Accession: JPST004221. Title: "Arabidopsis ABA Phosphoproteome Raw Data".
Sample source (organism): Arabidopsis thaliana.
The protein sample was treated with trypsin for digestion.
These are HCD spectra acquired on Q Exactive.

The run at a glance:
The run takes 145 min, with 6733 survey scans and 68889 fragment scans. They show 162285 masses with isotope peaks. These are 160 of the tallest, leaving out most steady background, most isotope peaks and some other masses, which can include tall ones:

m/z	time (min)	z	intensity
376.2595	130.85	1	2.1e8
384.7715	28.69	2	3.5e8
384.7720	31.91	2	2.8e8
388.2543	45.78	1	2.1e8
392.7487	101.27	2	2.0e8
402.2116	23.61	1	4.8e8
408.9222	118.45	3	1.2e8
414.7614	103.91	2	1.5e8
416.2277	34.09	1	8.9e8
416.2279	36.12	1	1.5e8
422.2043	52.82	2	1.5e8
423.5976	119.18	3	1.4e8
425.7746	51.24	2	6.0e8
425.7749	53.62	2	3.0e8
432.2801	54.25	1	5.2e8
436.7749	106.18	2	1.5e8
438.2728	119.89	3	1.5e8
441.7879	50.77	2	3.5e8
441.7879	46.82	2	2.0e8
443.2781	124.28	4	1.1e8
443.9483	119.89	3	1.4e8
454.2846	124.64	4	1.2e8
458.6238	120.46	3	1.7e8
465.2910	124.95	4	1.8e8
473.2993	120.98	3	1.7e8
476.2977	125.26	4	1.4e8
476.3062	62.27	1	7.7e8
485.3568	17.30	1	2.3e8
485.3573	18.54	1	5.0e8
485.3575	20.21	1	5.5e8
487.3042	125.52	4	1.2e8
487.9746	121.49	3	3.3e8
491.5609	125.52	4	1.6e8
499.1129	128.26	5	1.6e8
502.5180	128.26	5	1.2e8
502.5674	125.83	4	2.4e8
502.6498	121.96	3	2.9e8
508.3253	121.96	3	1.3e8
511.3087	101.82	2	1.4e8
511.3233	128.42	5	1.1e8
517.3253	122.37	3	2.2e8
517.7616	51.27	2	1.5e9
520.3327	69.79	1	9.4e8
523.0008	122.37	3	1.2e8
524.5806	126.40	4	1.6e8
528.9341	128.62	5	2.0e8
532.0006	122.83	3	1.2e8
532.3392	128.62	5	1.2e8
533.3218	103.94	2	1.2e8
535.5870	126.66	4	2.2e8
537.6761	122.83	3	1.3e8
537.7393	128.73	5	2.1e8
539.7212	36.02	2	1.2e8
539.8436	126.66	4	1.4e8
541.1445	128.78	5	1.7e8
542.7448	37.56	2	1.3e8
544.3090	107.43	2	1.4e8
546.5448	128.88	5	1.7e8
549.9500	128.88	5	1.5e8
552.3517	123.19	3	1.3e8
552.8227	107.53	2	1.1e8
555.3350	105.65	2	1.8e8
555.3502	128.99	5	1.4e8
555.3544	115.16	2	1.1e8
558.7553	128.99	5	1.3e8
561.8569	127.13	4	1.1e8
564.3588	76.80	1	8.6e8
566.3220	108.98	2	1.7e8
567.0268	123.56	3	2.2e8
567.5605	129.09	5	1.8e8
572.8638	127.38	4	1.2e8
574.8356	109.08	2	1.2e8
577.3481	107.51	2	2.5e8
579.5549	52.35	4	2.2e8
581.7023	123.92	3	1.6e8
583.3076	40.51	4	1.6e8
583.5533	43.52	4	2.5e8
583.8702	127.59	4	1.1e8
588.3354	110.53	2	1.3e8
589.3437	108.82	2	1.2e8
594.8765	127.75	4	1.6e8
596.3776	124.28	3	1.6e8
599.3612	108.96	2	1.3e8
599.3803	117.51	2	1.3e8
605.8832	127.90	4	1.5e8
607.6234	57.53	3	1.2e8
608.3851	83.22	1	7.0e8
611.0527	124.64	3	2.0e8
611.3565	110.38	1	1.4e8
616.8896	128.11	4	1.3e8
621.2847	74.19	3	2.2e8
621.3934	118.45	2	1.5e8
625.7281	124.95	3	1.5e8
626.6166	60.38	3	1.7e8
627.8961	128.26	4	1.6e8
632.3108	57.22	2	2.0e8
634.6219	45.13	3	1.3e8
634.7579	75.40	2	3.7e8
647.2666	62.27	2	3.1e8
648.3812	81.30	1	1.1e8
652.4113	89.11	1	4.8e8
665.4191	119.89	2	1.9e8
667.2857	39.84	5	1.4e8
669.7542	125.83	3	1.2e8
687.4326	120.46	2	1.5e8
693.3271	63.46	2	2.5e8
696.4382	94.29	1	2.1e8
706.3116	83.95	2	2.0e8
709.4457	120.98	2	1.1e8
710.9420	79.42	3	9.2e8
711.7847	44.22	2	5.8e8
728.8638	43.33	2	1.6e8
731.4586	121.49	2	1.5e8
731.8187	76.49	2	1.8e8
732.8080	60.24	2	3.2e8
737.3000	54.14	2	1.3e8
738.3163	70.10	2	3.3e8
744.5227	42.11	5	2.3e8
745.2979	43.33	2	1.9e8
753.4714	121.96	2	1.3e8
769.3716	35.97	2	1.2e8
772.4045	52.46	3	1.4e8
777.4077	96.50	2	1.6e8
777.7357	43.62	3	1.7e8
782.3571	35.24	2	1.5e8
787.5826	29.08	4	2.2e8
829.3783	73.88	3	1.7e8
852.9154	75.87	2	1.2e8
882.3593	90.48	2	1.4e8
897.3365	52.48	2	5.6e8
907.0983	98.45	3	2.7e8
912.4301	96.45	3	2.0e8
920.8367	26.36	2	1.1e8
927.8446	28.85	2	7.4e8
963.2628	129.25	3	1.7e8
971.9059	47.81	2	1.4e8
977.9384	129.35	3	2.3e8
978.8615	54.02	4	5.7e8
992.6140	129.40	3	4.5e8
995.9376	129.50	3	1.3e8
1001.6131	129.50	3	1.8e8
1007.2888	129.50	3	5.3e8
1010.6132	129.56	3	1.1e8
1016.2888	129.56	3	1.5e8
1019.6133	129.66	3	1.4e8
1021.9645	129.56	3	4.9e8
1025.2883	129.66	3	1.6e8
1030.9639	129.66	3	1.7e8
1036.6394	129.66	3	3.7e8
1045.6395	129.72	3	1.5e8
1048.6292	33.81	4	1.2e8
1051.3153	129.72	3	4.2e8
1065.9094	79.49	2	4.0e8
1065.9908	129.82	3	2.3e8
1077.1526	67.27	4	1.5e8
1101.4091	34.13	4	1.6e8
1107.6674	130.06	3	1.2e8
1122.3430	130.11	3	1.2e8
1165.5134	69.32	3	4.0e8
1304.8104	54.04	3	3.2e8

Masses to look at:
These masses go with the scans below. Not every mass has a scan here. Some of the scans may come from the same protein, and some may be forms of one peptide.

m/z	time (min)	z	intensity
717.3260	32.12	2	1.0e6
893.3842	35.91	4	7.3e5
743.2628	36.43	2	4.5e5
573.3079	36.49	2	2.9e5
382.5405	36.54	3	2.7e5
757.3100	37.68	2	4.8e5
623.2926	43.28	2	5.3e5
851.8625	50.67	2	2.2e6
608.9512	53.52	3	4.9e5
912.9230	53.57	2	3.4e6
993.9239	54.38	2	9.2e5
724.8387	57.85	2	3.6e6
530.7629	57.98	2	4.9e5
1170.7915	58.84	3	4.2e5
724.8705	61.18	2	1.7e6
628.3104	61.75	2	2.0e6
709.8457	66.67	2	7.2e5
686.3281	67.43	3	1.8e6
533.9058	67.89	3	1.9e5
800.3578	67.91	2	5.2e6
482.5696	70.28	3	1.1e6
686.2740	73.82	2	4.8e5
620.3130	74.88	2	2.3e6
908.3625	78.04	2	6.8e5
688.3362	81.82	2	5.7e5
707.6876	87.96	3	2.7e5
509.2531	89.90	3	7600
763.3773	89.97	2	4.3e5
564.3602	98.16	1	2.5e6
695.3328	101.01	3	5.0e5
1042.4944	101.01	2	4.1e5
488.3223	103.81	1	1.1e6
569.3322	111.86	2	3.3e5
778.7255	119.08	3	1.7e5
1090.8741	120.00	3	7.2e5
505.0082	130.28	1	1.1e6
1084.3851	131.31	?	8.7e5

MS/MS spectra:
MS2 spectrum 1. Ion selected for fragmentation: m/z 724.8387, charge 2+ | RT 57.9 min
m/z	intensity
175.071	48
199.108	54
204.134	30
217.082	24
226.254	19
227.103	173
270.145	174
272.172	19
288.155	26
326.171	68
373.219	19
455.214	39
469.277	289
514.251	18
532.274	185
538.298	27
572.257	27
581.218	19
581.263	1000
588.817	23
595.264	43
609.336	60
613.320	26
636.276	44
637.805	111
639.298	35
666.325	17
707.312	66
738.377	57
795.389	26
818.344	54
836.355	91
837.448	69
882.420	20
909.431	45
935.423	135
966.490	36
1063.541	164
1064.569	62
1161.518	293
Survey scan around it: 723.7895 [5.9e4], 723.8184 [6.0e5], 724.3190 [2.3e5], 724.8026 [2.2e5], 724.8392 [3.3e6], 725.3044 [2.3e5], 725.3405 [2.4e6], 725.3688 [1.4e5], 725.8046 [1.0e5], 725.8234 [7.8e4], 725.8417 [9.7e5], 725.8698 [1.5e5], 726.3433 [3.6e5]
Shortlist:
1. SSLPEVEAS(ph)PPAGK (very strong)
From: Dynein light chain (AT9943_LOCUS15736, A0A7G2EYE7)
Fragment ions:
175.07 b2
199.11 int. PE-CO
204.13 y2
227.10 int. PE
270.15 b3-H2O
288.16 b3
326.17 int. PEV
455.21 int. PEVE
469.28 y5
514.25 b5
532.27 y11-H3PO4++
538.30 y6-H3PO4
572.26 y11-H2O++
581.26 y11++
588.82 y12-H3PO4++
609.34 y7-H3PO4
613.32 b6
636.28 y6
637.81 y12++
707.31 y7
738.38 y8-H3PO4
795.39 b8-H2O
818.34 y8-H2O
836.36 y8
837.45 y9-H3PO4
882.42 b9-H3PO4
935.42 y9
966.49 y10-H3PO4
1063.54 y11-H3PO4
1161.52 y11

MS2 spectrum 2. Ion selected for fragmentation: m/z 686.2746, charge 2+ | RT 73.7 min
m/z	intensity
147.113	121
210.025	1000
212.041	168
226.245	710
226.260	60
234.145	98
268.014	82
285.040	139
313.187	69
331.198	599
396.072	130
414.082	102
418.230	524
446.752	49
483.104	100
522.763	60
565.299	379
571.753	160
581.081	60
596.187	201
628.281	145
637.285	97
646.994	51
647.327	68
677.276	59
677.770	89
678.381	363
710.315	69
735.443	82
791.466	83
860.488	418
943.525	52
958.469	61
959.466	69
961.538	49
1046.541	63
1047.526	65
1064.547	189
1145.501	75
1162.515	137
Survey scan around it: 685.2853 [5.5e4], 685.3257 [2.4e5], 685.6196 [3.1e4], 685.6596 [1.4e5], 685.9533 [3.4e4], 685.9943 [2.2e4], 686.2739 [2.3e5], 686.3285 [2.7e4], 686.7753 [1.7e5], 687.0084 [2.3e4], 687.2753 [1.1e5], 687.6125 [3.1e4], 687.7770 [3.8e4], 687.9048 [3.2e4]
Shortlist: no peptide assigned

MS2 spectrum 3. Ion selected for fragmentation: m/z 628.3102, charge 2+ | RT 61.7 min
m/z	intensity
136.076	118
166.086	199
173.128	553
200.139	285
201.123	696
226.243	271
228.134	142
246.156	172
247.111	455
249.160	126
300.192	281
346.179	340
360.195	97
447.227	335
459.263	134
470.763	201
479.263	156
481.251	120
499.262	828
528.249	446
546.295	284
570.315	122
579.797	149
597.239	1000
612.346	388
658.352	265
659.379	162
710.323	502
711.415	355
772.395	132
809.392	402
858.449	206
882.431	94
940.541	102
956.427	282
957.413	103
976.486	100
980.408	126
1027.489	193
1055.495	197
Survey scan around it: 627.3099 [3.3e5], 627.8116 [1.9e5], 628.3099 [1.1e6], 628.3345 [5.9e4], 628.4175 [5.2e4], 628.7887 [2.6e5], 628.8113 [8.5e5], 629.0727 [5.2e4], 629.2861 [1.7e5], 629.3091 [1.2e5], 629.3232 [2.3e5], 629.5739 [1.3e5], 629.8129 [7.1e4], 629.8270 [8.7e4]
Shortlist:
1. TVVM(ox)VLPSS(ph)AR (moderate)
2. TVVM(ox)VLPS(ph)SAR (very weak)
Too few site-determining ions to place the modification firmly.
From: non-specific serine/threonine protein kinase (AT9943_LOCUS21169, A0A7G2FDB0)
Fragment ions for the first candidate:
173.13 a2
201.12 b2
246.16 y2
247.11 int. VM(ox)
300.19 b3
346.18 int. VVM(ox)
360.20 int. M(ox)VL
447.23 b4
459.26 int. VM(ox)VL
479.26 y9-H3PO4++
499.26 y5-H3PO4
528.25 y9++
546.30 b5
597.24 y5
612.35 y6-H3PO4
659.38 b6
710.32 y6
711.42 y7-H3PO4
809.39 y7
858.45 y8-H3PO4
956.43 y8
1055.50 y9

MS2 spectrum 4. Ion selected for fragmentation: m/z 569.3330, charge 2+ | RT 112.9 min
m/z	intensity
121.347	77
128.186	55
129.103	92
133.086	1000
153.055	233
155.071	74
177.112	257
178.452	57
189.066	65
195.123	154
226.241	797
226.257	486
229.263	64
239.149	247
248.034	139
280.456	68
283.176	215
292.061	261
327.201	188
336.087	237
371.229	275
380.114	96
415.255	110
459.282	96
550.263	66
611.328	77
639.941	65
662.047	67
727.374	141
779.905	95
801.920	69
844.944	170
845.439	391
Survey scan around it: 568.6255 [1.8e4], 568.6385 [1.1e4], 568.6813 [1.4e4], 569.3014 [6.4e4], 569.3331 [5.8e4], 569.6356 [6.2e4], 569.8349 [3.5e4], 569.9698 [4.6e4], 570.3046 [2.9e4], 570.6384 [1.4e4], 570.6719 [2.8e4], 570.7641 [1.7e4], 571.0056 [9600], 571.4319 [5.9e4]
Shortlist: unassigned

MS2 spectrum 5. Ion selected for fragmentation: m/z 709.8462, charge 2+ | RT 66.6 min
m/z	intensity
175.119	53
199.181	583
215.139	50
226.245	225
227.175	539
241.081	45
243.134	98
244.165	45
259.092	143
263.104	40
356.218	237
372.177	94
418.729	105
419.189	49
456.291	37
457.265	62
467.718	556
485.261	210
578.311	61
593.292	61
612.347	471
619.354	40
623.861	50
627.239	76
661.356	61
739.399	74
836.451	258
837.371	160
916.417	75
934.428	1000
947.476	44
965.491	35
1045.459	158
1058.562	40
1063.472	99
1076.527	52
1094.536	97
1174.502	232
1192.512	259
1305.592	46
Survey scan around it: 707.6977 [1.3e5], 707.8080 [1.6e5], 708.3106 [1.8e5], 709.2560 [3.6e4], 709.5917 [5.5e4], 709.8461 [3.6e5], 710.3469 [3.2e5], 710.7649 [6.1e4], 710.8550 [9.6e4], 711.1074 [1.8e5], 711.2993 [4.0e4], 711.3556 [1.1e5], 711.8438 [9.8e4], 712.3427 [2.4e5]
Shortlist:
1. ILEEPPLSES(ph)PK (strong)
2. ILEEPPLS(ph)ESPK (very weak)
Too few site-determining ions to place the modification firmly.
From: Kinesin-like protein (MTE17.24, F4K4W1)
Fragment ions for the first candidate:
199.18 a2
215.14 int. LE-CO
227.18 b2
241.08 int. EE-H2O
243.13 int. LE
244.17 y2
259.09 int. EE
356.22 b3
372.18 int. LEE
418.73 y8-H3PO4++
419.19 y7++
457.27 a4
467.72 y8++
485.26 b4
627.24 y5
661.36 b6-H2O
739.40 y7-H3PO4
836.45 y8-H3PO4
837.37 y7
916.42 y8-H2O
934.43 y8
965.49 y9-H3PO4
1045.46 y9-H2O
1063.47 y9
1094.54 y10-H3PO4
1174.50 y10-H2O
1192.51 y10
1305.59 y11

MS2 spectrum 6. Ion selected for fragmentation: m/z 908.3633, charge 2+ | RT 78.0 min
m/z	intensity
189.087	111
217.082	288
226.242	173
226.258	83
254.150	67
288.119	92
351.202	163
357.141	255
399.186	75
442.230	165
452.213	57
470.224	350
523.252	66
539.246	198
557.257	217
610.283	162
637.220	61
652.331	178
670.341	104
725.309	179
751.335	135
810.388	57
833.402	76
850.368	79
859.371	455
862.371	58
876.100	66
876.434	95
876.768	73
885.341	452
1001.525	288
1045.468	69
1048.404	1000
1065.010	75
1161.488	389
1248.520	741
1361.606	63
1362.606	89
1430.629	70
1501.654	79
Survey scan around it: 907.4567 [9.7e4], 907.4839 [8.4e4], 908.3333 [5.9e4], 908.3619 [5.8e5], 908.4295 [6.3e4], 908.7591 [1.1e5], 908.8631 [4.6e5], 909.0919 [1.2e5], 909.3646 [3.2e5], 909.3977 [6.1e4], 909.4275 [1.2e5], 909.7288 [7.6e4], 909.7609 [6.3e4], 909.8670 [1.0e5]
Shortlist:
1. SEAS(ph)LSIYC(cam)DSGDGFK (very strong)
From: Tetratricopeptide repeat (TPR)-like superfamily protein (AN1_LOCUS497, A0A654E862)
Fragment ions:
189.09 a2
217.08 b2
288.12 b3
351.20 y3
357.14 b4-H3PO4
470.22 b5-H3PO4
523.25 y5
557.26 b6-H3PO4
610.28 y6
637.22 b6-H2O
670.34 b7-H3PO4
725.31 y7
751.34 y14-H3PO4++
833.40 b8-H3PO4
859.37 precursor-H3PO4++
885.34 y8
1048.40 y9
1161.49 y10
1248.52 y11
1361.61 y12
1362.61 y12 iso1
1430.63 y13-H3PO4
1501.65 y14-H3PO4

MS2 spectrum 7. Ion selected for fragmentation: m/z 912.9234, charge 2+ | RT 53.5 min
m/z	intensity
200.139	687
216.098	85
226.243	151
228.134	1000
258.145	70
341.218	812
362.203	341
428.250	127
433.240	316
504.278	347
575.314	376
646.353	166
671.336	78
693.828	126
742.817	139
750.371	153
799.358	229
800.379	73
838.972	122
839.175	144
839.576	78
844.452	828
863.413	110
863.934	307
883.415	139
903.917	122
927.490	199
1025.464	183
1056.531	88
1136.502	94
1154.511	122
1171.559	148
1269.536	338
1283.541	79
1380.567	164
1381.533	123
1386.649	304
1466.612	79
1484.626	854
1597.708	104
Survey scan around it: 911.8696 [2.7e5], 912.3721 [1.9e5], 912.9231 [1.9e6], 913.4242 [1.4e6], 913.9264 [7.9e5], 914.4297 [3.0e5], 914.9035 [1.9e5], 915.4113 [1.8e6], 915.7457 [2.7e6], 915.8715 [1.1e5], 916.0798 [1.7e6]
Shortlist:
1. NLISQDET(ph)PTAAAASQK (very strong)
From: non-specific serine/threonine protein kinase (AT9943_LOCUS21169, A0A7G2FDB0)
Fragment ions:
200.14 a2
216.10 int. SQ
228.13 b2
258.15 y2-NH3
341.22 b3
362.20 y3
428.25 b4
433.24 y4
504.28 y5
575.31 y6
646.35 y7
671.34 b6
693.83 y14-H3PO4++
742.82 y14++
750.37 y15-H3PO4++
799.36 y15++
800.38 b7
844.45 y9
863.93 precursor-H3PO4++
883.42 b8-H3PO4
903.92 precursor-H2O++
927.49 y10-H3PO4
1025.46 y10
1056.53 y11-H3PO4
1136.50 y11-H2O
1154.51 y11
1171.56 y12-H3PO4
1269.54 y12
1380.57 y13-NH3
1386.65 y14-H3PO4
1466.61 y14-H2O
1484.63 y14
1597.71 y15

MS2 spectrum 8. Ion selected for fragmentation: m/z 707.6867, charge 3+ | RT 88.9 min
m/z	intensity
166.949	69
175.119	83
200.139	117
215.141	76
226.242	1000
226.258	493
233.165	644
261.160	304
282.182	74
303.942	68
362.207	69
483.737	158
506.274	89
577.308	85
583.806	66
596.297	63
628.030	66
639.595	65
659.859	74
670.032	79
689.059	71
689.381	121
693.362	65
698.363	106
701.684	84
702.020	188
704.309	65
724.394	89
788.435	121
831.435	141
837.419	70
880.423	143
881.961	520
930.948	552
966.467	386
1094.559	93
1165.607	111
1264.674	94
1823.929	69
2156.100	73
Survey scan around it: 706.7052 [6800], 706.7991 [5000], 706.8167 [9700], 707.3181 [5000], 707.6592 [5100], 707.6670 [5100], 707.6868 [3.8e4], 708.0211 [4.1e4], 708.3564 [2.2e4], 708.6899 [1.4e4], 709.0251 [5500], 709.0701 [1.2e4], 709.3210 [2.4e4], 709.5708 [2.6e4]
Shortlist:
1. FLTSQS(ph)IVAKPYEAPYAR (moderate)
2. FLTS(ph)QSIVAKPYEAPYAR (very weak)
Too few site-determining ions to place the modification firmly.
From: non-specific serine/threonine protein kinase (AT9943_LOCUS21169, A0A7G2FDB0)
Fragment ions for the first candidate:
175.12 y1
200.14 int. AK
215.14 int. LT
233.17 a2
261.16 b2
362.21 b3
483.74 y8++
506.27 y4
689.38 y12++
701.68 precursor-H2O+++
702.02 precursor-H2O+++ iso1
831.44 y15-H3PO4++
880.42 y15++
881.96 y16-H3PO4++
930.95 y16++
966.47 y8
1094.56 y9
1165.61 y10
1264.67 y11

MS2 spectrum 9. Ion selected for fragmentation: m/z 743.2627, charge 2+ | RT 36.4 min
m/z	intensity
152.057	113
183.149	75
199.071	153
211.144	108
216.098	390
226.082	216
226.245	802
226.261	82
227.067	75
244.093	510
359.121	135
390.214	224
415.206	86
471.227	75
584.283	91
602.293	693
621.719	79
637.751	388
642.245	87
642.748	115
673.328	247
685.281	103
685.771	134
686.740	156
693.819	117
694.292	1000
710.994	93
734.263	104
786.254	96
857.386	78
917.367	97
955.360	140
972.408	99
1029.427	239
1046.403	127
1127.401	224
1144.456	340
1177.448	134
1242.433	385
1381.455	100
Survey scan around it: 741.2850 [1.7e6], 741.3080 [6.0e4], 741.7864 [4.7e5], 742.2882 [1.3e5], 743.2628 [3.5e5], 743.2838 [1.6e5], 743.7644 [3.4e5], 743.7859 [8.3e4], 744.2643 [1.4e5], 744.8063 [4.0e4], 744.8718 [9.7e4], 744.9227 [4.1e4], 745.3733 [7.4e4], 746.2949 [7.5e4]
Shortlist:
1. NEDGDS(ph)DAPDGWK (very strong)
From: PHD-type domain-containing protein (At3g15120, A0A384LN22)
Fragment ions:
216.10 a2
226.08 b2-H2O
227.07 b2-NH3
244.09 b2
359.12 b3
390.21 y3
584.28 y5-H2O
602.29 y5
621.72 y11++
673.33 y6
734.26 precursor-H2O++
786.25 b8-H3PO4
857.39 y8-H3PO4
955.36 y8
972.41 y9-H3PO4
1029.43 y10-H3PO4
1127.40 y10
1144.46 y11-H3PO4
1242.43 y11

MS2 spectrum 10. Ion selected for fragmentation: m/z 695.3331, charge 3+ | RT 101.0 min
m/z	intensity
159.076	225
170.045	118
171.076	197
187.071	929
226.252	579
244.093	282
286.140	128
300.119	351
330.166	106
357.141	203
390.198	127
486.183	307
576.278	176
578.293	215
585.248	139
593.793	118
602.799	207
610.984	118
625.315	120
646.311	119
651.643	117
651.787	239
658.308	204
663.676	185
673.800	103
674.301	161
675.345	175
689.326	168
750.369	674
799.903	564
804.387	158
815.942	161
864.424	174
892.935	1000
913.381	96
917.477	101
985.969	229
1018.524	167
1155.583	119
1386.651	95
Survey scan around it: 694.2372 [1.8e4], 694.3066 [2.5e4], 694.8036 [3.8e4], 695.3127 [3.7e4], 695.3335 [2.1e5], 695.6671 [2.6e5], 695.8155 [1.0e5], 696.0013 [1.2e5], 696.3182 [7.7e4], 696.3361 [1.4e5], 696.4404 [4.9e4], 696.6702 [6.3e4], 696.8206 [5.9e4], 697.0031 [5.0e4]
Shortlist:
1. (ac)-AGEGEVIAC(cam)HTLEVWNEK (very strong)
From: Thioredoxin H5 (TRX5, Q39241)
Fragment ions:
159.08 int. GE-CO
171.08 b2
187.07 int. GE
244.09 int. NE
286.14 int. GEV
300.12 b3
357.14 b4
390.20 y3
486.18 b5
576.28 y4
578.29 y9++
585.25 b6
658.31 y10++
675.35 y5
689.33 precursor-H2O+++
750.37 y12++
799.90 y13++
804.39 y6
864.42 y14++
892.94 y15++
917.48 y7
985.97 y17++
1018.52 y8
1155.58 y9
1386.65 y11

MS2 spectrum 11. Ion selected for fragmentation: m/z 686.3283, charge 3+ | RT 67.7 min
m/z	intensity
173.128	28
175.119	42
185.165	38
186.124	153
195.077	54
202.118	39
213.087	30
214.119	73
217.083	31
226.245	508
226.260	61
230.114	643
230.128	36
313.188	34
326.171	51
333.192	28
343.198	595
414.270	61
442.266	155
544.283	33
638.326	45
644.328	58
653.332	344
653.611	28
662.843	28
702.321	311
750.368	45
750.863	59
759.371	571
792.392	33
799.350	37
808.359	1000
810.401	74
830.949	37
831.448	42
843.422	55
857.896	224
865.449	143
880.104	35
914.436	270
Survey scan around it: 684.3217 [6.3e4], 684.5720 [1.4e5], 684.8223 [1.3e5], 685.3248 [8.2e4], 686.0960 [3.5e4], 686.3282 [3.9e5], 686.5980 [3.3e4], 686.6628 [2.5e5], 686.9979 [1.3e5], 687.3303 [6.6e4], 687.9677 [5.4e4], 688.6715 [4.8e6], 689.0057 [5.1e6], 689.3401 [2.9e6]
Shortlist:
1. TQLVPDPTTRPSSS(ph)SFTR (very weak)
2. TQLVPDPTTRPSSSS(ph)FTR (very weak)
3. TQLVPDPTTRPSS(ph)SSFTR (very weak)
4. TQLVPDPTTRPS(ph)SSSFTR (very weak)
Too few site-determining ions to place the modification firmly.
From: non-specific serine/threonine protein kinase (AT9943_LOCUS21169, A0A7G2FDB0), if the peptide is right
Fragment ions for the first candidate:
175.12 y1
202.12 a2
213.09 b2-NH3
230.11 b2
326.17 b3-NH3
343.20 b3
414.27 a4
442.27 b4
653.33 y12-H3PO4++
702.32 y12++
759.37 y14-H3PO4++
799.35 y14-H2O++
808.36 y14++
857.90 y15++
865.45 y16-H3PO4++
914.44 y16++

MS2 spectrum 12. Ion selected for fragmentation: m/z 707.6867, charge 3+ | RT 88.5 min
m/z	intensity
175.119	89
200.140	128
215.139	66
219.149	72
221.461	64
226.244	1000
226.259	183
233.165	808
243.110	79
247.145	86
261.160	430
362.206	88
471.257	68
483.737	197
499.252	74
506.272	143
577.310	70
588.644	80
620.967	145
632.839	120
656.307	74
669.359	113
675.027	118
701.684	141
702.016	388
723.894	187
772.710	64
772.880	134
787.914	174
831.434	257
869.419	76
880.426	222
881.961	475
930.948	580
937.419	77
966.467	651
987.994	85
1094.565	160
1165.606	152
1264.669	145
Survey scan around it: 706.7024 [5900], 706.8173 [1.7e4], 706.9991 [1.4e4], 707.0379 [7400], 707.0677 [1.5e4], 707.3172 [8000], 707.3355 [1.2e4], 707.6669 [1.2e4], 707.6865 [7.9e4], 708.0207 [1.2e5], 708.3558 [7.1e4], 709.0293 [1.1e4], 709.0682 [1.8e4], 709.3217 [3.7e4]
Shortlist:
1. FLTSQS(ph)IVAKPYEAPYAR (very strong)
From: non-specific serine/threonine protein kinase (AT9943_LOCUS21169, A0A7G2FDB0)
Fragment ions:
175.12 y1
200.14 int. AK
215.14 int. LT
233.17 a2
261.16 b2
362.21 b3
483.74 y8++
506.27 y4
577.31 y5
620.97 y16+++
632.84 y11++
675.03 precursor-H3PO4+++
701.68 precursor-H2O+++
702.02 precursor-NH3+++
772.88 b13++
787.91 y14-H3PO4++
831.43 y15-H3PO4++
869.42 y7
880.43 y15++
881.96 y16-H3PO4++
930.95 y16++
966.47 y8
1094.57 y9
1165.61 y10
1264.67 y11

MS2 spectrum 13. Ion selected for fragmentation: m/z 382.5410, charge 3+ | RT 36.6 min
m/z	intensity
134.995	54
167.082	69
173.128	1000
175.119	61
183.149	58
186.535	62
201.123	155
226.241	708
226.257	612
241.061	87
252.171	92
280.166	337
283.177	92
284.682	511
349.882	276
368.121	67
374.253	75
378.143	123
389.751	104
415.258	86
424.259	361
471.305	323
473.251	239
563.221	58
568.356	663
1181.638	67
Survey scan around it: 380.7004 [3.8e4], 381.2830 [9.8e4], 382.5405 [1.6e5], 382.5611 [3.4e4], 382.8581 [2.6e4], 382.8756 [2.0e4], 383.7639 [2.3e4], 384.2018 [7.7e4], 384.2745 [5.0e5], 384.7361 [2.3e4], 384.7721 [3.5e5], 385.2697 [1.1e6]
Shortlist:
1. SIS(ph)PLPPAKR (very strong)
From: non-specific serine/threonine protein kinase (AT9943_LOCUS21169, A0A7G2FDB0)
Fragment ions:
173.13 a2
175.12 y1
201.12 b2
284.68 y5++
349.88 precursor-H3PO4+++
368.12 b3
374.25 y3
378.14 int. IS(ph)P
389.75 y7++
424.26 y8-H3PO4++
471.31 y4
473.25 y8++
568.36 y5

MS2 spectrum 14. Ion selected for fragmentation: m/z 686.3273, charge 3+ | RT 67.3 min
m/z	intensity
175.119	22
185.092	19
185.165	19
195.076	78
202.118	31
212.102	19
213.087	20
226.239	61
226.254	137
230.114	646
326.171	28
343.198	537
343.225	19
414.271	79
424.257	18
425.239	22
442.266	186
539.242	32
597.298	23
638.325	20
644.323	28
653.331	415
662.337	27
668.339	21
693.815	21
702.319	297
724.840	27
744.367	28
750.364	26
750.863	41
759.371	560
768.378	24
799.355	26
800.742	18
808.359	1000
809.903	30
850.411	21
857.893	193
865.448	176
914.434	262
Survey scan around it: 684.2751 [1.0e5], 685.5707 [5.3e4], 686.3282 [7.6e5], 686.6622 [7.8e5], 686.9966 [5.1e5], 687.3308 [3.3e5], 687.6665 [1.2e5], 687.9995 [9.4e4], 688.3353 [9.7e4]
Shortlist:
1. TQLVPDPTTRPSS(ph)SSFTR (weak)
2. TQLVPDPTTRPS(ph)SSSFTR (very weak)
3. TQLVPDPTT(ph)RPSSSSFTR (very weak)
Too few site-determining ions to place the modification firmly.
From: non-specific serine/threonine protein kinase (AT9943_LOCUS21169, A0A7G2FDB0), if the peptide is right
Fragment ions for the first candidate:
175.12 y1
185.09 int. PS
202.12 a2
212.10 b2-H2O
213.09 b2-NH3
230.11 b2
326.17 b3-NH3
343.20 b3
414.27 a4
424.26 b4-H2O
425.24 b4-NH3
442.27 b4
597.30 y5
653.33 y12-H3PO4++
668.34 int. PDPTTR
702.32 y12++
759.37 y14-H3PO4++
799.36 y14-H2O++
808.36 y14++
850.41 y8-H3PO4
857.89 y15++
865.45 y16-H3PO4++
914.43 y16++

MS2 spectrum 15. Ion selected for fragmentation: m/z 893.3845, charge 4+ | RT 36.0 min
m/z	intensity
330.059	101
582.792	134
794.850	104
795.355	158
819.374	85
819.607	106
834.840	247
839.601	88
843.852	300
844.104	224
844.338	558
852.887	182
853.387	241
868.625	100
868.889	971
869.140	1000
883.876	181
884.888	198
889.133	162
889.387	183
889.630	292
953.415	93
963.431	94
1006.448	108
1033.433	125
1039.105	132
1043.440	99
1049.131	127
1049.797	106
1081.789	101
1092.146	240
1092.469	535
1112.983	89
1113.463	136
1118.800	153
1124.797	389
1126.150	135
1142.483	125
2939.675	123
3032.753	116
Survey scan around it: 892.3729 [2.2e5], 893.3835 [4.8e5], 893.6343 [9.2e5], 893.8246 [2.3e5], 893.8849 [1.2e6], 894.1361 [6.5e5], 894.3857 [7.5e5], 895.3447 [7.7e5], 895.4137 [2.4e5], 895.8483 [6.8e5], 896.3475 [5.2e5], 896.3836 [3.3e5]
Shortlist: unknown

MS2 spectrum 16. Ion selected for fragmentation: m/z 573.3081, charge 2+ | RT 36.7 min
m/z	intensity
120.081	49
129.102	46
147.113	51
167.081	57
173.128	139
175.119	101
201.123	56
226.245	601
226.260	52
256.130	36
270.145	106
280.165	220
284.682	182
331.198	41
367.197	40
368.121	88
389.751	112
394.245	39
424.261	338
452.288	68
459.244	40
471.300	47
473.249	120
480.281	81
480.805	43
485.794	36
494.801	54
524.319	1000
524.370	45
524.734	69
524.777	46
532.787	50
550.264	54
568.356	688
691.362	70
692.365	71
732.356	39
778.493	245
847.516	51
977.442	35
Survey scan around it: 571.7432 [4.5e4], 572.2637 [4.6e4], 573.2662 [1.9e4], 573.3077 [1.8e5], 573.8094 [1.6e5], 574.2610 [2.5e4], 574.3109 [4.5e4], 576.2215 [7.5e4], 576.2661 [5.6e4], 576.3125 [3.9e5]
Same neutral mass as scan 13, at another charge and at about the same time. Shared peaks include that scan's b2, b3, y1, y4, y5, y5++, y7++ and y8++.
Shortlist:
1. SIS(ph)PLPPAKR (very strong)
From: non-specific serine/threonine protein kinase (AT9943_LOCUS21169, A0A7G2FDB0)
Fragment ions:
173.13 a2
175.12 y1
201.12 b2
270.15 b3-H3PO4
284.68 y5++
367.20 b4-H3PO4
368.12 b3
389.75 y7++
394.25 int. PPAK
424.26 y8-H3PO4++
471.30 y4
473.25 y8++
480.28 b5-H3PO4
480.81 y9-H3PO4++
524.32 precursor-H3PO4++
568.36 y5
778.49 y7
847.52 y8-H3PO4

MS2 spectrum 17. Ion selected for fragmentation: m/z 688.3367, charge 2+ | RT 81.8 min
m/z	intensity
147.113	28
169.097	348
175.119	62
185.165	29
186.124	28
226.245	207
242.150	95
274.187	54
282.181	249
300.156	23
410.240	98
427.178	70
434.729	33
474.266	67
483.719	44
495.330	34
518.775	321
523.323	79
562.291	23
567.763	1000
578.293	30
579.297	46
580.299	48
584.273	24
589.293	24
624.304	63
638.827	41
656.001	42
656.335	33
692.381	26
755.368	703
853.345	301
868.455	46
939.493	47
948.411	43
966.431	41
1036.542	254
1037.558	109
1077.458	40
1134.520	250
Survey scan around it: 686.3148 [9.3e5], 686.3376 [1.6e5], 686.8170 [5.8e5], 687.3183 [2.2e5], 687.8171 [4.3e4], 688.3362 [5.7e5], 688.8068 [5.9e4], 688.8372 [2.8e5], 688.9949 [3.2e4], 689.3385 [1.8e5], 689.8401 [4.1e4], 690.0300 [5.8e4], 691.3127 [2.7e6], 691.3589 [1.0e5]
Shortlist:
1. GAIPALPS(ph)DAEVR (very strong)
From: Probable fructokinase-1 (At2g31390, Q9SID0)
Fragment ions:
169.10 int. PA
175.12 y1
242.15 b3
274.19 y2
282.18 int. AIP
300.16 int. AEV
410.24 b5
427.18 y7++
434.73 y8-H3PO4++
474.27 y4
483.72 y8++
495.33 a6
518.78 y10-H3PO4++
523.32 b6
567.76 y10++
589.29 y5
624.30 y11++
755.37 y7-H3PO4
853.35 y7
868.46 y8-H3PO4
939.49 y9-H3PO4
948.41 y8-H2O
966.43 y8
1036.54 y10-H3PO4
1134.52 y10

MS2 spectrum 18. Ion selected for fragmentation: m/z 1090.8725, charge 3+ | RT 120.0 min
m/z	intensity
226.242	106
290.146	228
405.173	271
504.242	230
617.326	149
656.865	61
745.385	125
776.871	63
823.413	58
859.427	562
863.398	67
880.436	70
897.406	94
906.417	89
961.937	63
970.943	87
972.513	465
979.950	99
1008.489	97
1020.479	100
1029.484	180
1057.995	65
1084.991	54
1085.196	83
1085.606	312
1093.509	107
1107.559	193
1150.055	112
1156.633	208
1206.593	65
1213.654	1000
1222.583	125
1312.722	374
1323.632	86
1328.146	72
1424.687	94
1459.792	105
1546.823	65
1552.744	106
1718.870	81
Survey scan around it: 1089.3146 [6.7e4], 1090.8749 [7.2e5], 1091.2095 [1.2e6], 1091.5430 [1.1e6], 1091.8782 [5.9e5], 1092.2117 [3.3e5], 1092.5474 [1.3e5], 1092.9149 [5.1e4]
Shortlist:
1. GAVDPFHVNAVDTTGAGDSFVGALLNQIVDDR (very strong)
From: Probable fructokinase-1 (At2g31390, Q9SID0)
Fragment ions:
290.15 y2
405.17 y3
504.24 y4
617.33 y5
656.87 y12++
745.39 y6
776.87 b16++
823.41 b8
859.43 y7
897.41 b19-H2O++
906.42 b19++
970.94 b20-H2O++
972.51 y8
979.95 b20++
1008.49 b10
1020.48 b21-H2O++
1029.48 b21++
1058.00 b22++
1084.99 b23-NH3++
1085.20 precursor-NH3+++
1093.51 b23++
1107.56 b11
1150.06 b24++
1156.63 y10
1206.59 b25++
1213.65 y11
1222.58 b12
1312.72 y12
1323.63 b13
1424.69 b14
1459.79 y13
1546.82 y14
1552.74 b16
1718.87 y16

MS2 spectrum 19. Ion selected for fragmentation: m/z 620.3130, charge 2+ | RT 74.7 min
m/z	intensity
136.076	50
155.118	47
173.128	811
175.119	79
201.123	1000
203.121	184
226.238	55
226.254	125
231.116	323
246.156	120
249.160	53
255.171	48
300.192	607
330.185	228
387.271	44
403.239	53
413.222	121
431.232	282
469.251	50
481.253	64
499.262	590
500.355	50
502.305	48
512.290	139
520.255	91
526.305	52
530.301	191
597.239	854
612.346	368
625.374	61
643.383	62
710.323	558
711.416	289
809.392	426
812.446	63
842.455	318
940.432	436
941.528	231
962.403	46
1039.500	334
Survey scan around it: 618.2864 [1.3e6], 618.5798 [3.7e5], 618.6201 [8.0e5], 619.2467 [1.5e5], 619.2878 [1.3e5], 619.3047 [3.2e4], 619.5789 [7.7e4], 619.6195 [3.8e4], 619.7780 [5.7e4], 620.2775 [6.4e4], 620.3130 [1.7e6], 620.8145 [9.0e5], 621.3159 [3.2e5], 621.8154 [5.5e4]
Shortlist:
1. TVVMVLPSS(ph)AR (weak)
2. TVVMVLPS(ph)SAR (very weak)
Too few site-determining ions to place the modification firmly.
From: non-specific serine/threonine protein kinase (AT9943_LOCUS21169, A0A7G2FDB0)
Fragment ions for the first candidate:
173.13 a2
175.12 y1
201.12 b2
203.12 int. VM-CO
231.12 int. VM
246.16 y2
300.19 b3
330.19 int. VVM
403.24 a4
413.22 b4-H2O
431.23 b4
499.26 y5-H3PO4
502.31 a5
512.29 b5-H2O
520.26 y9++
530.30 b5
597.24 y5
612.35 y6-H3PO4
625.37 b6-H2O
643.38 b6
710.32 y6
711.42 y7-H3PO4
809.39 y7
842.46 y8-H3PO4
940.43 y8
941.53 y9-H3PO4
1039.50 y9

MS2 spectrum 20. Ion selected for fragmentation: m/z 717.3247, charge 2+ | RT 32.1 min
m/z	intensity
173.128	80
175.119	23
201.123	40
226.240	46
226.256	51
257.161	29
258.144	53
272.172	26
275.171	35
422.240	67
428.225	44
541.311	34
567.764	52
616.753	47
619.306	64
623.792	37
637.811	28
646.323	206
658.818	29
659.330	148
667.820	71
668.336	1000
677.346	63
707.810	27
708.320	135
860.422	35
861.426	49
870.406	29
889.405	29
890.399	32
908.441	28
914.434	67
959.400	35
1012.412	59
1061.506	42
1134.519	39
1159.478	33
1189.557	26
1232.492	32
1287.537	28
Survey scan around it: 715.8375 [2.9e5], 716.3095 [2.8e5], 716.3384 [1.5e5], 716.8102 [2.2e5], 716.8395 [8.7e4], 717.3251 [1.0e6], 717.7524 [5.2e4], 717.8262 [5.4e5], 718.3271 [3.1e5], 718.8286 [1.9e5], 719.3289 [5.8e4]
Shortlist:
1. RTTS(ph)LGSNDFQK (weak)
2. RTT(ph)SLGSNDFQK (very weak)
3. RT(ph)TSLGSNDFQK (very weak)
Too few site-determining ions to place the modification firmly.
From: non-specific serine/threonine protein kinase (AT9943_LOCUS21169, A0A7G2FDB0)
Fragment ions for the first candidate:
257.16 y2-H2O
258.14 y2-NH3
275.17 y2
422.24 y3
428.23 b4-H3PO4
541.31 b5-H3PO4
668.34 precursor-H3PO4++
708.32 precursor-H2O++
908.44 y8
914.43 b9-H3PO4
1012.41 b9
1061.51 b10-H3PO4
1159.48 b10
1189.56 b11-H3PO4
1287.54 b11

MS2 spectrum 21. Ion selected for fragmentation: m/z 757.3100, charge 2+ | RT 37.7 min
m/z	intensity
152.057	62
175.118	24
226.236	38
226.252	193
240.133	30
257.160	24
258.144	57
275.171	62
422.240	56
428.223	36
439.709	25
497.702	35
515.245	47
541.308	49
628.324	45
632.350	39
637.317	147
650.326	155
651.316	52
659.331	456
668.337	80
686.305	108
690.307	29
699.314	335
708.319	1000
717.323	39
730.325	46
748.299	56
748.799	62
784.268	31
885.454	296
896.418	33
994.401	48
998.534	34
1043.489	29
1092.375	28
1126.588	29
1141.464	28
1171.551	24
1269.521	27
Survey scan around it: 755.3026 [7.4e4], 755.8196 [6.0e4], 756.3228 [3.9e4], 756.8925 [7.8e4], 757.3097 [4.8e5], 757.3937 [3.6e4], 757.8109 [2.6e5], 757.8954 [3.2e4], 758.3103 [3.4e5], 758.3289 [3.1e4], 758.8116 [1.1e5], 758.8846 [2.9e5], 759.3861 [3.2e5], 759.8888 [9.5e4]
Shortlist:
1. RTTS(ph)LGS(ph)NDFQK (weak)
2. RT(ph)TSLGS(ph)NDFQK (very weak)
3. RTT(ph)SLGS(ph)NDFQK (very weak)
Too few site-determining ions to place the modification firmly.
From: non-specific serine/threonine protein kinase (AT9943_LOCUS21169, A0A7G2FDB0)
Fragment ions for the first candidate:
257.16 y2-H2O
258.14 y2-NH3
275.17 y2
422.24 y3
428.22 b4-H3PO4
497.70 b9-H3PO4++
541.31 b5-H3PO4
651.32 y5
708.32 precursor-H3PO4++
748.30 precursor-H2O++
748.80 precursor-NH3++
994.40 b9-H3PO4
1092.38 b9
1141.46 b10-H3PO4
1269.52 b11-H3PO4

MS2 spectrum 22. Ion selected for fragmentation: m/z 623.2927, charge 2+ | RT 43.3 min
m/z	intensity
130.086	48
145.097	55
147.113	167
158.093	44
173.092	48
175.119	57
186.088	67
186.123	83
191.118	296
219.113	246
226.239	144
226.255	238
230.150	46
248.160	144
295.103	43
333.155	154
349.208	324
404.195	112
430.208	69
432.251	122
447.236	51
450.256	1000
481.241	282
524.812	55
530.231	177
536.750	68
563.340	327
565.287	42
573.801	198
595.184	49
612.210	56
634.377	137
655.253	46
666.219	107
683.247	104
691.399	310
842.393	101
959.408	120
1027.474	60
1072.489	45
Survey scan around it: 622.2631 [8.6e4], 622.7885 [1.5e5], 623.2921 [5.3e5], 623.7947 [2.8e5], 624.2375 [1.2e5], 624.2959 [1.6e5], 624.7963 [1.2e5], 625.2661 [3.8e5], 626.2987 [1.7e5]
Shortlist:
1. FANAC(triox)GAITTTK (strong)
From: Probable fructokinase-1 (At2g31390, Q9SID0) (or a close relative)
Fragment ions:
130.09 y1-NH3
147.11 y1
158.09 int. AN-CO
186.09 int. AN
191.12 a2
219.11 b2
230.15 y2-H2O
248.16 y2
333.16 b3
349.21 y3
404.20 b4
450.26 y4
563.34 y5
595.18 b6-NH3
612.21 b6
634.38 y6
655.25 a7
666.22 b7-NH3
683.25 b7
691.40 y7
842.39 y8
1027.47 y10

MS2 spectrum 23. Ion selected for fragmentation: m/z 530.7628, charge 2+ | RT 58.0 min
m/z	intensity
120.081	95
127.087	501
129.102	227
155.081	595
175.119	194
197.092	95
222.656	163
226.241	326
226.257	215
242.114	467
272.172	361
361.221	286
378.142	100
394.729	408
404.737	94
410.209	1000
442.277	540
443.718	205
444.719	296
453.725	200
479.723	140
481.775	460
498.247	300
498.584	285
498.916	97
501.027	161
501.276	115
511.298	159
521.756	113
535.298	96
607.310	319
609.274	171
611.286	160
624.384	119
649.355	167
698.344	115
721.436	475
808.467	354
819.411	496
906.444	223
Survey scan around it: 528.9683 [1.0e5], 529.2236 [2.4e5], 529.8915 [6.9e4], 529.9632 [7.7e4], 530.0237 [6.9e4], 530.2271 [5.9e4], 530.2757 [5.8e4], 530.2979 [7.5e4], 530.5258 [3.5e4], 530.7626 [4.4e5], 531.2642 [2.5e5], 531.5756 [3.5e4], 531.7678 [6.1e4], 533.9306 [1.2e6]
Shortlist:
1. GPSPLS(ph)PGIR (very strong)
From: F4N2.3 (Q9LQB4)
Fragment ions:
127.09 a2
155.08 b2
175.12 y1
242.11 b3
361.22 y7-H3PO4++
378.14 int. PLS(ph)
404.74 y8-H3PO4++
410.21 y7++
442.28 y4
444.72 y8-H2O++
453.73 y8++
481.78 precursor-H3PO4++
511.30 y5-H3PO4
521.76 precursor-H2O++
609.27 y5
624.38 y6-H3PO4
721.44 y7-H3PO4
808.47 y8-H3PO4
819.41 y7
906.44 y8

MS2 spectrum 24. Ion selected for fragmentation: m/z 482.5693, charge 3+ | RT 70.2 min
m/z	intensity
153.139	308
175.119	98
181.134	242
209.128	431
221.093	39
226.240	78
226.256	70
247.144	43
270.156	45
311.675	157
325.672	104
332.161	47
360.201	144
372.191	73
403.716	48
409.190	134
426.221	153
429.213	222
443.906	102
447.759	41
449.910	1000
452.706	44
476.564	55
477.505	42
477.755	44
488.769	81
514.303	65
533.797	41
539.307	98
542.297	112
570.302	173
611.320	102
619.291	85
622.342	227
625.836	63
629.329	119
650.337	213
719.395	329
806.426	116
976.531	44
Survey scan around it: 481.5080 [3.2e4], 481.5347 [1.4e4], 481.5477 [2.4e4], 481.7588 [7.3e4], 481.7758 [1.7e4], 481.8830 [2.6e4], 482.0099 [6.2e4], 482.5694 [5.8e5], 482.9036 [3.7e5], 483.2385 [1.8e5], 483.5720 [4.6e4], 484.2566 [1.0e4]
Shortlist:
1. GNGISISLPHQS(ph)R (very weak)
2. GNGISISPLHQS(ph)R (very weak)
Two adjacent residues could be the other way round.
From: Kinesin-like protein (MTE17.24, F4K4W1), if the peptide is right
Fragment ions for the first candidate:
175.12 y1
360.20 y6-H3PO4++
372.19 int. NGIS
403.72 y7-H3PO4++
409.19 y6++
429.21 b5
449.91 precursor-H3PO4+++
452.71 y7++
476.56 precursor-H2O+++
488.77 b10++
514.30 a6
542.30 b6
611.32 b7-H2O
629.33 b7
719.40 y6-H3PO4
806.43 y7-H3PO4
976.53 b10

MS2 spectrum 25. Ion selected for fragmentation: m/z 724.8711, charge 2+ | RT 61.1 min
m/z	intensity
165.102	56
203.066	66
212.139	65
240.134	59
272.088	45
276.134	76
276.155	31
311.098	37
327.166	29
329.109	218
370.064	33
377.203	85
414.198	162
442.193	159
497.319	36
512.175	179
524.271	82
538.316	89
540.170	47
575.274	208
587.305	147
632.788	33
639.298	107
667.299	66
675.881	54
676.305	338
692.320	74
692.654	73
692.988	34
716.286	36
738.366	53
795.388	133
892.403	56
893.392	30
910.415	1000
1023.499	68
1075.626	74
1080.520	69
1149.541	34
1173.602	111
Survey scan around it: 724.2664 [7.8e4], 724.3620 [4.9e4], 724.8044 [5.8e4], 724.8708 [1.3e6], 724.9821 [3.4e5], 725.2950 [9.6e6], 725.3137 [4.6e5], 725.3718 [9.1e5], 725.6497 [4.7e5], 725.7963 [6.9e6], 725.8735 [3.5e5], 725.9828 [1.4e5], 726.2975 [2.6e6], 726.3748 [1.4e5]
Shortlist:
1. FQPLEAVS(ph)PRPK (weak)
From: Serine/threonine-protein phosphatase 7 long form homolog (MAIL3, Q9LNG5), if the peptide is right
Fragment ions:
276.13 b2
497.32 y4
538.32 y10-H3PO4++
587.31 y10++
675.88 precursor-H3PO4++
1075.63 y10-H3PO4
1173.60 y10

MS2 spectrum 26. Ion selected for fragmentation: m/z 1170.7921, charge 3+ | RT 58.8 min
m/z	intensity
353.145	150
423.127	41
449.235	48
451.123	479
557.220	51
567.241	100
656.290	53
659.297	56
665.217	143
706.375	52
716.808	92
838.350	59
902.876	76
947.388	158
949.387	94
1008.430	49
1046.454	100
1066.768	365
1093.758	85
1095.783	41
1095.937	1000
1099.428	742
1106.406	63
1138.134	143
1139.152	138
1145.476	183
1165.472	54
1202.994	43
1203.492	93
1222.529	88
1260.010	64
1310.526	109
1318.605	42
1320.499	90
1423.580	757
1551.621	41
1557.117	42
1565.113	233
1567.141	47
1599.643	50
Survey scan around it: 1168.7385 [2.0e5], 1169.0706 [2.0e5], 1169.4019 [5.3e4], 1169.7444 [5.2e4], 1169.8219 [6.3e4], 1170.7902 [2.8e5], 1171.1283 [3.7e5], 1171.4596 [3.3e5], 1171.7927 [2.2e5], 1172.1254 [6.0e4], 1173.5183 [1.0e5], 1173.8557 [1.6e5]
Shortlist:
1. DVPS(ph)GEPETNDVPC(cam)EEQDDRDVPC(cam)EEQER (strong)
From: GLABROUS1 enhancer-binding protein-like 3 (GPL3, Q9SJM4)
Fragment ions:
451.12 int. PS(ph)GE
557.22 int. PETND
567.24 b6-H3PO4
656.29 int. PETNDV
659.30 y10++
665.22 b6
716.81 y11++
838.35 y13++
902.88 y14++
947.39 y7
1008.43 b10-H3PO4
1046.45 y8
1095.94 y17++
1099.43 y27+++
1106.41 b10
1138.13 precursor-H3PO4+++
1145.48 y18++
1202.99 y19++
1203.49 y19++ iso1
1222.53 b12-H3PO4
1260.01 y20++
1310.53 y21++
1320.50 b12
1423.58 y23++
1599.64 y27-H3PO4++

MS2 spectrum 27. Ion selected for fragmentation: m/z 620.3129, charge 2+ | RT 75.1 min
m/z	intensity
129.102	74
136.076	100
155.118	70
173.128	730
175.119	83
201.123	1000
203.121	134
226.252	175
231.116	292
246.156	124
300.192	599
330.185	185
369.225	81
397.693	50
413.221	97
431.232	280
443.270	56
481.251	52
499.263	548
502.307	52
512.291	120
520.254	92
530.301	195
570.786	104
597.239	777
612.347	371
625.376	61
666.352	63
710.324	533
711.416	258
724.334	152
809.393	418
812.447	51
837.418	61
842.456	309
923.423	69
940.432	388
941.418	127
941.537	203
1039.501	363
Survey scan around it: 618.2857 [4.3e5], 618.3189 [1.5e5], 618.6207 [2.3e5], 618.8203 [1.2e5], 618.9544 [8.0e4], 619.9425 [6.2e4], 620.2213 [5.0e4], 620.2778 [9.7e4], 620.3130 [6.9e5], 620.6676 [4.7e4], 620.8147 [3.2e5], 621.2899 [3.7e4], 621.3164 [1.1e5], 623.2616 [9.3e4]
Shortlist:
1. TVVMVLPSS(ph)AR (moderate)
2. TVVMVLPS(ph)SAR (very weak)
Too few site-determining ions to place the modification firmly.
From: non-specific serine/threonine protein kinase (AT9943_LOCUS21169, A0A7G2FDB0)
Fragment ions for the first candidate:
173.13 a2
175.12 y1
201.12 b2
203.12 int. VM-CO
231.12 int. VM
246.16 y2
300.19 b3
330.19 int. VVM
413.22 b4-H2O
431.23 b4
443.27 int. VMVL
499.26 y5-H3PO4
502.31 a5
512.29 b5-H2O
520.25 y9++
530.30 b5
597.24 y5
612.35 y6-H3PO4
625.38 b6-H2O
710.32 y6
711.42 y7-H3PO4
809.39 y7
842.46 y8-H3PO4
940.43 y8
1039.50 y9

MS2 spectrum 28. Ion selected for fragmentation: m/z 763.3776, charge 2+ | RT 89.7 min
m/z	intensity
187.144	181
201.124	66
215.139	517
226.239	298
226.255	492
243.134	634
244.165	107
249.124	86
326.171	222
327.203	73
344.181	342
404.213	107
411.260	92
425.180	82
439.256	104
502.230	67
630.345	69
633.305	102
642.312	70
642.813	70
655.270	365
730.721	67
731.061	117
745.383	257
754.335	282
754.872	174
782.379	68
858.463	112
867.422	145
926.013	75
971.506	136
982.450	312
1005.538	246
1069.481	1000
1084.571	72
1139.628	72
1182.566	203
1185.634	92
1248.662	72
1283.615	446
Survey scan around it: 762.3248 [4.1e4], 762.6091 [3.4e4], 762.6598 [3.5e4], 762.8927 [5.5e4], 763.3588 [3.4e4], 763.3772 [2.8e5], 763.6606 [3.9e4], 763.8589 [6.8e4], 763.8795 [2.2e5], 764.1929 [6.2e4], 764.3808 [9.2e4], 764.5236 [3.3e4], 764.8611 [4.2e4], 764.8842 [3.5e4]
Shortlist:
1. LETLSDLVTET(ph)PK (very strong)
From: a variant or close relative of non-specific serine/threonine protein kinase (AT9943_LOCUS21169, A0A7G2FDB0)
Fragment ions:
201.12 int. LS
215.14 a2
243.13 b2
244.17 y2
326.17 b3-H2O
327.20 y3-H3PO4
344.18 b3
425.18 y3
439.26 b4-H2O
633.31 y11-H2O++
642.31 y11++
642.81 y11++ iso1
655.27 y5
754.34 y6
867.42 y7
971.51 y9-H3PO4
982.45 y8
1069.48 y9
1182.57 y10
1185.63 y11-H3PO4
1283.62 y11

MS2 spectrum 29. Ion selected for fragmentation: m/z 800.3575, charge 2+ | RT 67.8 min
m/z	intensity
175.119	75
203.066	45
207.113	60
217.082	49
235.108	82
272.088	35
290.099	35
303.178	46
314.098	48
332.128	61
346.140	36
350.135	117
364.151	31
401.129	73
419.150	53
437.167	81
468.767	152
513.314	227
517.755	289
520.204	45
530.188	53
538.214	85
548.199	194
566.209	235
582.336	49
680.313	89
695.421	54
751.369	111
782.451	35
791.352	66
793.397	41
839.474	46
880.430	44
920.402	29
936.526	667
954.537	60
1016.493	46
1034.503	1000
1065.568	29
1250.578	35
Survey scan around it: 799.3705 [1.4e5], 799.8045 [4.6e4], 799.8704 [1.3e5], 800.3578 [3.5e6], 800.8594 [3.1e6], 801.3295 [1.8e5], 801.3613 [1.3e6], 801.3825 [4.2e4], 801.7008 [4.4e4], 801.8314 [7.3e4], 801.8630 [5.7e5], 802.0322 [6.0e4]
Shortlist:
1. FSDSEPGSLS(ph)PLQR (very strong)
From: non-specific serine/threonine protein kinase (AT9943_LOCUS21169, A0A7G2FDB0)
Fragment ions:
175.12 y1
203.07 int. SD
207.11 a2
217.08 int. SE
235.11 b2
272.09 int. SDS-H2O
290.10 int. SDS
303.18 y2
332.13 b3-H2O
350.14 b3
437.17 b4
468.77 y9-H3PO4++
513.31 y4
517.76 y9++
538.21 a5
548.20 b5-H2O
566.21 b5
582.34 y5-H3PO4
680.31 y5
695.42 y6-H3PO4
751.37 precursor-H3PO4++
782.45 y7-H3PO4
791.35 precursor-H2O++
793.40 y6
839.47 y8-H3PO4
880.43 y7
920.40 b9
936.53 y9-H3PO4
1016.49 y9-H2O
1034.50 y9
1065.57 y10-H3PO4
1250.58 y11

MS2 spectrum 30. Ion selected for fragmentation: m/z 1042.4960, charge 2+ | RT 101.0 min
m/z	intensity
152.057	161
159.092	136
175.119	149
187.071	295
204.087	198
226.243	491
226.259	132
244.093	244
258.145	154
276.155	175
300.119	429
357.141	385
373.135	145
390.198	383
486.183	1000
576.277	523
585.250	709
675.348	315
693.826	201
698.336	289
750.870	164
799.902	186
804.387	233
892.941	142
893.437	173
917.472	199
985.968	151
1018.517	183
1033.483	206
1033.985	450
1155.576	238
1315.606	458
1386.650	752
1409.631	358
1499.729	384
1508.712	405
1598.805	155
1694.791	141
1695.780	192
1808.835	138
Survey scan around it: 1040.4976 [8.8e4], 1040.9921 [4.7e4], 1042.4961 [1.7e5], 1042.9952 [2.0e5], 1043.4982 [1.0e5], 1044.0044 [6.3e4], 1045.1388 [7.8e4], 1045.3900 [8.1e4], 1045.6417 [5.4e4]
The same neutral mass as scan 10, in a different charge state and at about the same time. Shared peaks include scan 10's y6, y7, y8, y9, y11, y13++, y15++ and y17++.
Shortlist:
1. (ac)-AGEGEVIAC(cam)HTLEVWNEK (very strong)
From: Thioredoxin H5 (TRX5, Q39241)
Fragment ions:
159.09 immonium W
187.07 int. GE
244.09 int. NE
258.15 y2-H2O
276.16 y2
300.12 b3
357.14 b4
373.14 int. GEGE
390.20 y3
486.18 b5
576.28 y4
585.25 b6
675.35 y5
693.83 y11++
698.34 b7
799.90 y13++
804.39 y6
892.94 y15++
893.44 y15++ iso1
917.47 y7
985.97 y17++
1018.52 y8
1033.48 precursor-H2O++
1033.99 precursor-NH3++
1155.58 y9
1315.61 y10
1386.65 y11
1409.63 b13
1499.73 y12
1508.71 b14
1598.81 y13
1694.79 b15
1808.84 b16

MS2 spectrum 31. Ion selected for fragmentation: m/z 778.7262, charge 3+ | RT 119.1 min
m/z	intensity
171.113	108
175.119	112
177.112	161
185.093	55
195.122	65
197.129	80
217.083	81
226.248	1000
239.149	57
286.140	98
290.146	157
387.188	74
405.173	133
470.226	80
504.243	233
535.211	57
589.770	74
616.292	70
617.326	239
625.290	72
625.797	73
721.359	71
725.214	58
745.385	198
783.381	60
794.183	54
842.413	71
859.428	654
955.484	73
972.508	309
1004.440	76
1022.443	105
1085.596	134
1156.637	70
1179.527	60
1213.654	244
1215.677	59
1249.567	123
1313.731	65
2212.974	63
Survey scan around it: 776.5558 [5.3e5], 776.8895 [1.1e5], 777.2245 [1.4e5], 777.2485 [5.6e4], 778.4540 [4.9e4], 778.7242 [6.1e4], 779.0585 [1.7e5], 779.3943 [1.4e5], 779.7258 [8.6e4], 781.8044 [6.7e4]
Against scan 18, this peptide measures about 936.44 Da lighter. Recurring here: scan 18's y3, y4, y5, y6, y7, y8, y10 and y11. Moved by the same mass: scan 18's b12 to 286.14 (b3 here), b13 to 387.19 (b4 here), b16 to 616.29 (b7 here).
Shortlist:
1. AVDTTGAGDSFVGALLNQIVDDR (very strong)
From: Probable fructokinase-1 (At2g31390, Q9SID0)
Fragment ions:
171.11 b2
175.12 y1
217.08 int. DT
286.14 b3
290.15 y2
387.19 b4
405.17 y3
470.23 b5-H2O
504.24 y4
616.29 b7
617.33 y5
745.39 y6
859.43 y7
955.48 y8-NH3
972.51 y8
1004.44 b11-H2O
1022.44 b11
1085.60 y9
1156.64 y10
1213.65 y11
1249.57 b14

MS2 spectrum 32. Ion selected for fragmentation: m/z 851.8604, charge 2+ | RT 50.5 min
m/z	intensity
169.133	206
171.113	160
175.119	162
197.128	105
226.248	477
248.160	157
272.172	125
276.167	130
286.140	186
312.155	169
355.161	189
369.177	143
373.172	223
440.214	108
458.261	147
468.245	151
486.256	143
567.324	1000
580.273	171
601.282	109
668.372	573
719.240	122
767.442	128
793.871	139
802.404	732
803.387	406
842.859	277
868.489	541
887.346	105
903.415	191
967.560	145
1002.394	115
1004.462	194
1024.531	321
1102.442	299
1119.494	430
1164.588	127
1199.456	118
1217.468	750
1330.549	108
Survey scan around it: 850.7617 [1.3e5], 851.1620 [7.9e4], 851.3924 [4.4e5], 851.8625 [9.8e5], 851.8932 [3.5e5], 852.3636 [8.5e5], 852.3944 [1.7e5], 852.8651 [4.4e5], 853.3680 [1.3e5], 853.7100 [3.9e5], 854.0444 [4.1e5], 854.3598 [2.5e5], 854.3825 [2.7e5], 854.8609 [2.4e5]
Shortlist:
1. VADSIDTNS(ph)DDTLTR (very strong)
From: GLABROUS1 enhancer-binding protein-like 3 (GPL3, Q9SJM4)
Fragment ions:
171.11 b2
175.12 y1
276.17 y2
286.14 b3
355.16 b4-H2O
373.17 b4
458.26 a5
468.25 b5-H2O
486.26 b5
601.28 b6
842.86 precursor-H2O++
887.35 y7
903.42 y8-H3PO4
1004.46 y9-H3PO4
1102.44 y9
1119.49 y10-H3PO4
1199.46 y10-H2O
1217.47 y10
1330.55 y11

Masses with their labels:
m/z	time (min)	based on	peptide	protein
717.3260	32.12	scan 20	RTTS(ph)LGSNDFQK (site uncertain)	non-specific serine/threonine protein kinase (A0A7G2FDB0)
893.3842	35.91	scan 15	unassigned	-
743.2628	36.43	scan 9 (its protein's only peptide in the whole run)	NEDGDS(ph)DAPDGWK	PHD-type domain-containing protein (A0A384LN22) (rests on one peptide)
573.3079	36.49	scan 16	SIS(ph)PLPPAKR	non-specific serine/threonine protein kinase (A0A7G2FDB0)
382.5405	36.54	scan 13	SIS(ph)PLPPAKR	non-specific serine/threonine protein kinase (A0A7G2FDB0)
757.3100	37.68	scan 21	RTTS(ph)LGS(ph)NDFQK (site uncertain)	non-specific serine/threonine protein kinase (A0A7G2FDB0)
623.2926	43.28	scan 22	FANAC(triox)GAITTTK	At2g31390 (or a close relative)
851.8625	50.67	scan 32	VADSIDTNS(ph)DDTLTR	GPL3
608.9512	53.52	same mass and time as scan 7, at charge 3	NLISQDET(ph)PTAAAASQK	non-specific serine/threonine protein kinase (A0A7G2FDB0)
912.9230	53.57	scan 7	NLISQDET(ph)PTAAAASQK	non-specific serine/threonine protein kinase (A0A7G2FDB0)
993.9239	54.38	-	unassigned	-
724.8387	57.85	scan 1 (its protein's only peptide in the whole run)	SSLPEVEAS(ph)PPAGK	Dynein light chain (A0A7G2EYE7) (rests on one peptide)
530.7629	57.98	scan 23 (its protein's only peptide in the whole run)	GPSPLS(ph)PGIR	F4N2.3 (Q9LQB4) (rests on one peptide)
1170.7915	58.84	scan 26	DVPS(ph)GEPETNDVPC(cam)EEQDDRDVPC(cam)EEQER	GPL3
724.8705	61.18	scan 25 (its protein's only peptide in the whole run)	FQPLEAVS(ph)PRPK (uncertain)	MAIL3, if the peptide is right (rests on one peptide)
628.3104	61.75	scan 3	TVVM(ox)VLPSS(ph)AR (site uncertain)	non-specific serine/threonine protein kinase (A0A7G2FDB0)
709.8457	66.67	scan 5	ILEEPPLSES(ph)PK (site uncertain)	MTE17.24
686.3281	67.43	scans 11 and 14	TQLVPDPTTRPSS(ph)SSFTR (only a guess)	non-specific serine/threonine protein kinase (A0A7G2FDB0), if the peptide is right
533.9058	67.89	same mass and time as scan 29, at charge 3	FSDSEPGSLS(ph)PLQR	non-specific serine/threonine protein kinase (A0A7G2FDB0)
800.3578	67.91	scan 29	FSDSEPGSLS(ph)PLQR	non-specific serine/threonine protein kinase (A0A7G2FDB0)
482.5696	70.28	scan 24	GNGISISLPHQS(ph)R (only a guess)	MTE17.24, if the peptide is right
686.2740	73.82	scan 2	unassigned	-
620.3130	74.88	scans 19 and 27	TVVMVLPSS(ph)AR (site uncertain)	non-specific serine/threonine protein kinase (A0A7G2FDB0)
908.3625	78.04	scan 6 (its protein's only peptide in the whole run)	SEAS(ph)LSIYC(cam)DSGDGFK	Tetratricopeptide repeat (TPR)-like superfamily protein (A0A654E862) (rests on one peptide)
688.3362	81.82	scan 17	GAIPALPS(ph)DAEVR	At2g31390
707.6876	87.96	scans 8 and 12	FLTSQS(ph)IVAKPYEAPYAR	non-specific serine/threonine protein kinase (A0A7G2FDB0)
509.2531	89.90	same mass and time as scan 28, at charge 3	LETLSDLVTET(ph)PK	a variant or close relative of non-specific serine/threonine protein kinase (A0A7G2FDB0)
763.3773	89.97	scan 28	LETLSDLVTET(ph)PK	a variant or close relative of non-specific serine/threonine protein kinase (A0A7G2FDB0)
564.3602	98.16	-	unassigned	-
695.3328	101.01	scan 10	(ac)-AGEGEVIAC(cam)HTLEVWNEK	TRX5
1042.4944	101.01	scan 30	(ac)-AGEGEVIAC(cam)HTLEVWNEK	TRX5
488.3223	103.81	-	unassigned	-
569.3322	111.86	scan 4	unassigned	-
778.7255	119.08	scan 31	AVDTTGAGDSFVGALLNQIVDDR	At2g31390
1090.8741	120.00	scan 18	GAVDPFHVNAVDTTGAGDSFVGALLNQIVDDR	At2g31390
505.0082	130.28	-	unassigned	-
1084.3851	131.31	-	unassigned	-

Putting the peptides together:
- Scans 3, 7, 8, 12, 13, 16, 19, 20, 21, 27, 28 and 29: 7 peptides of non-specific serine/threonine protein kinase (AT9943_LOCUS21169, A0A7G2FDB0) or of its close relatives. Scans 11 and 14 may belong here too.
- Scans 17, 18, 22 and 31: 4 peptides of Probable fructokinase-1 (At2g31390, Q9SID0). These scans cover residues 248-279, 294-305 and 307-319 of its 325 residues. 1 of the peptides could also come from a close relative.
- Scans 26 and 32: 2 peptides of GLABROUS1 enhancer-binding protein-like 3 (GPL3, Q9SJM4). These scans cover residues 7-21 and 170-198 of its 414 residues.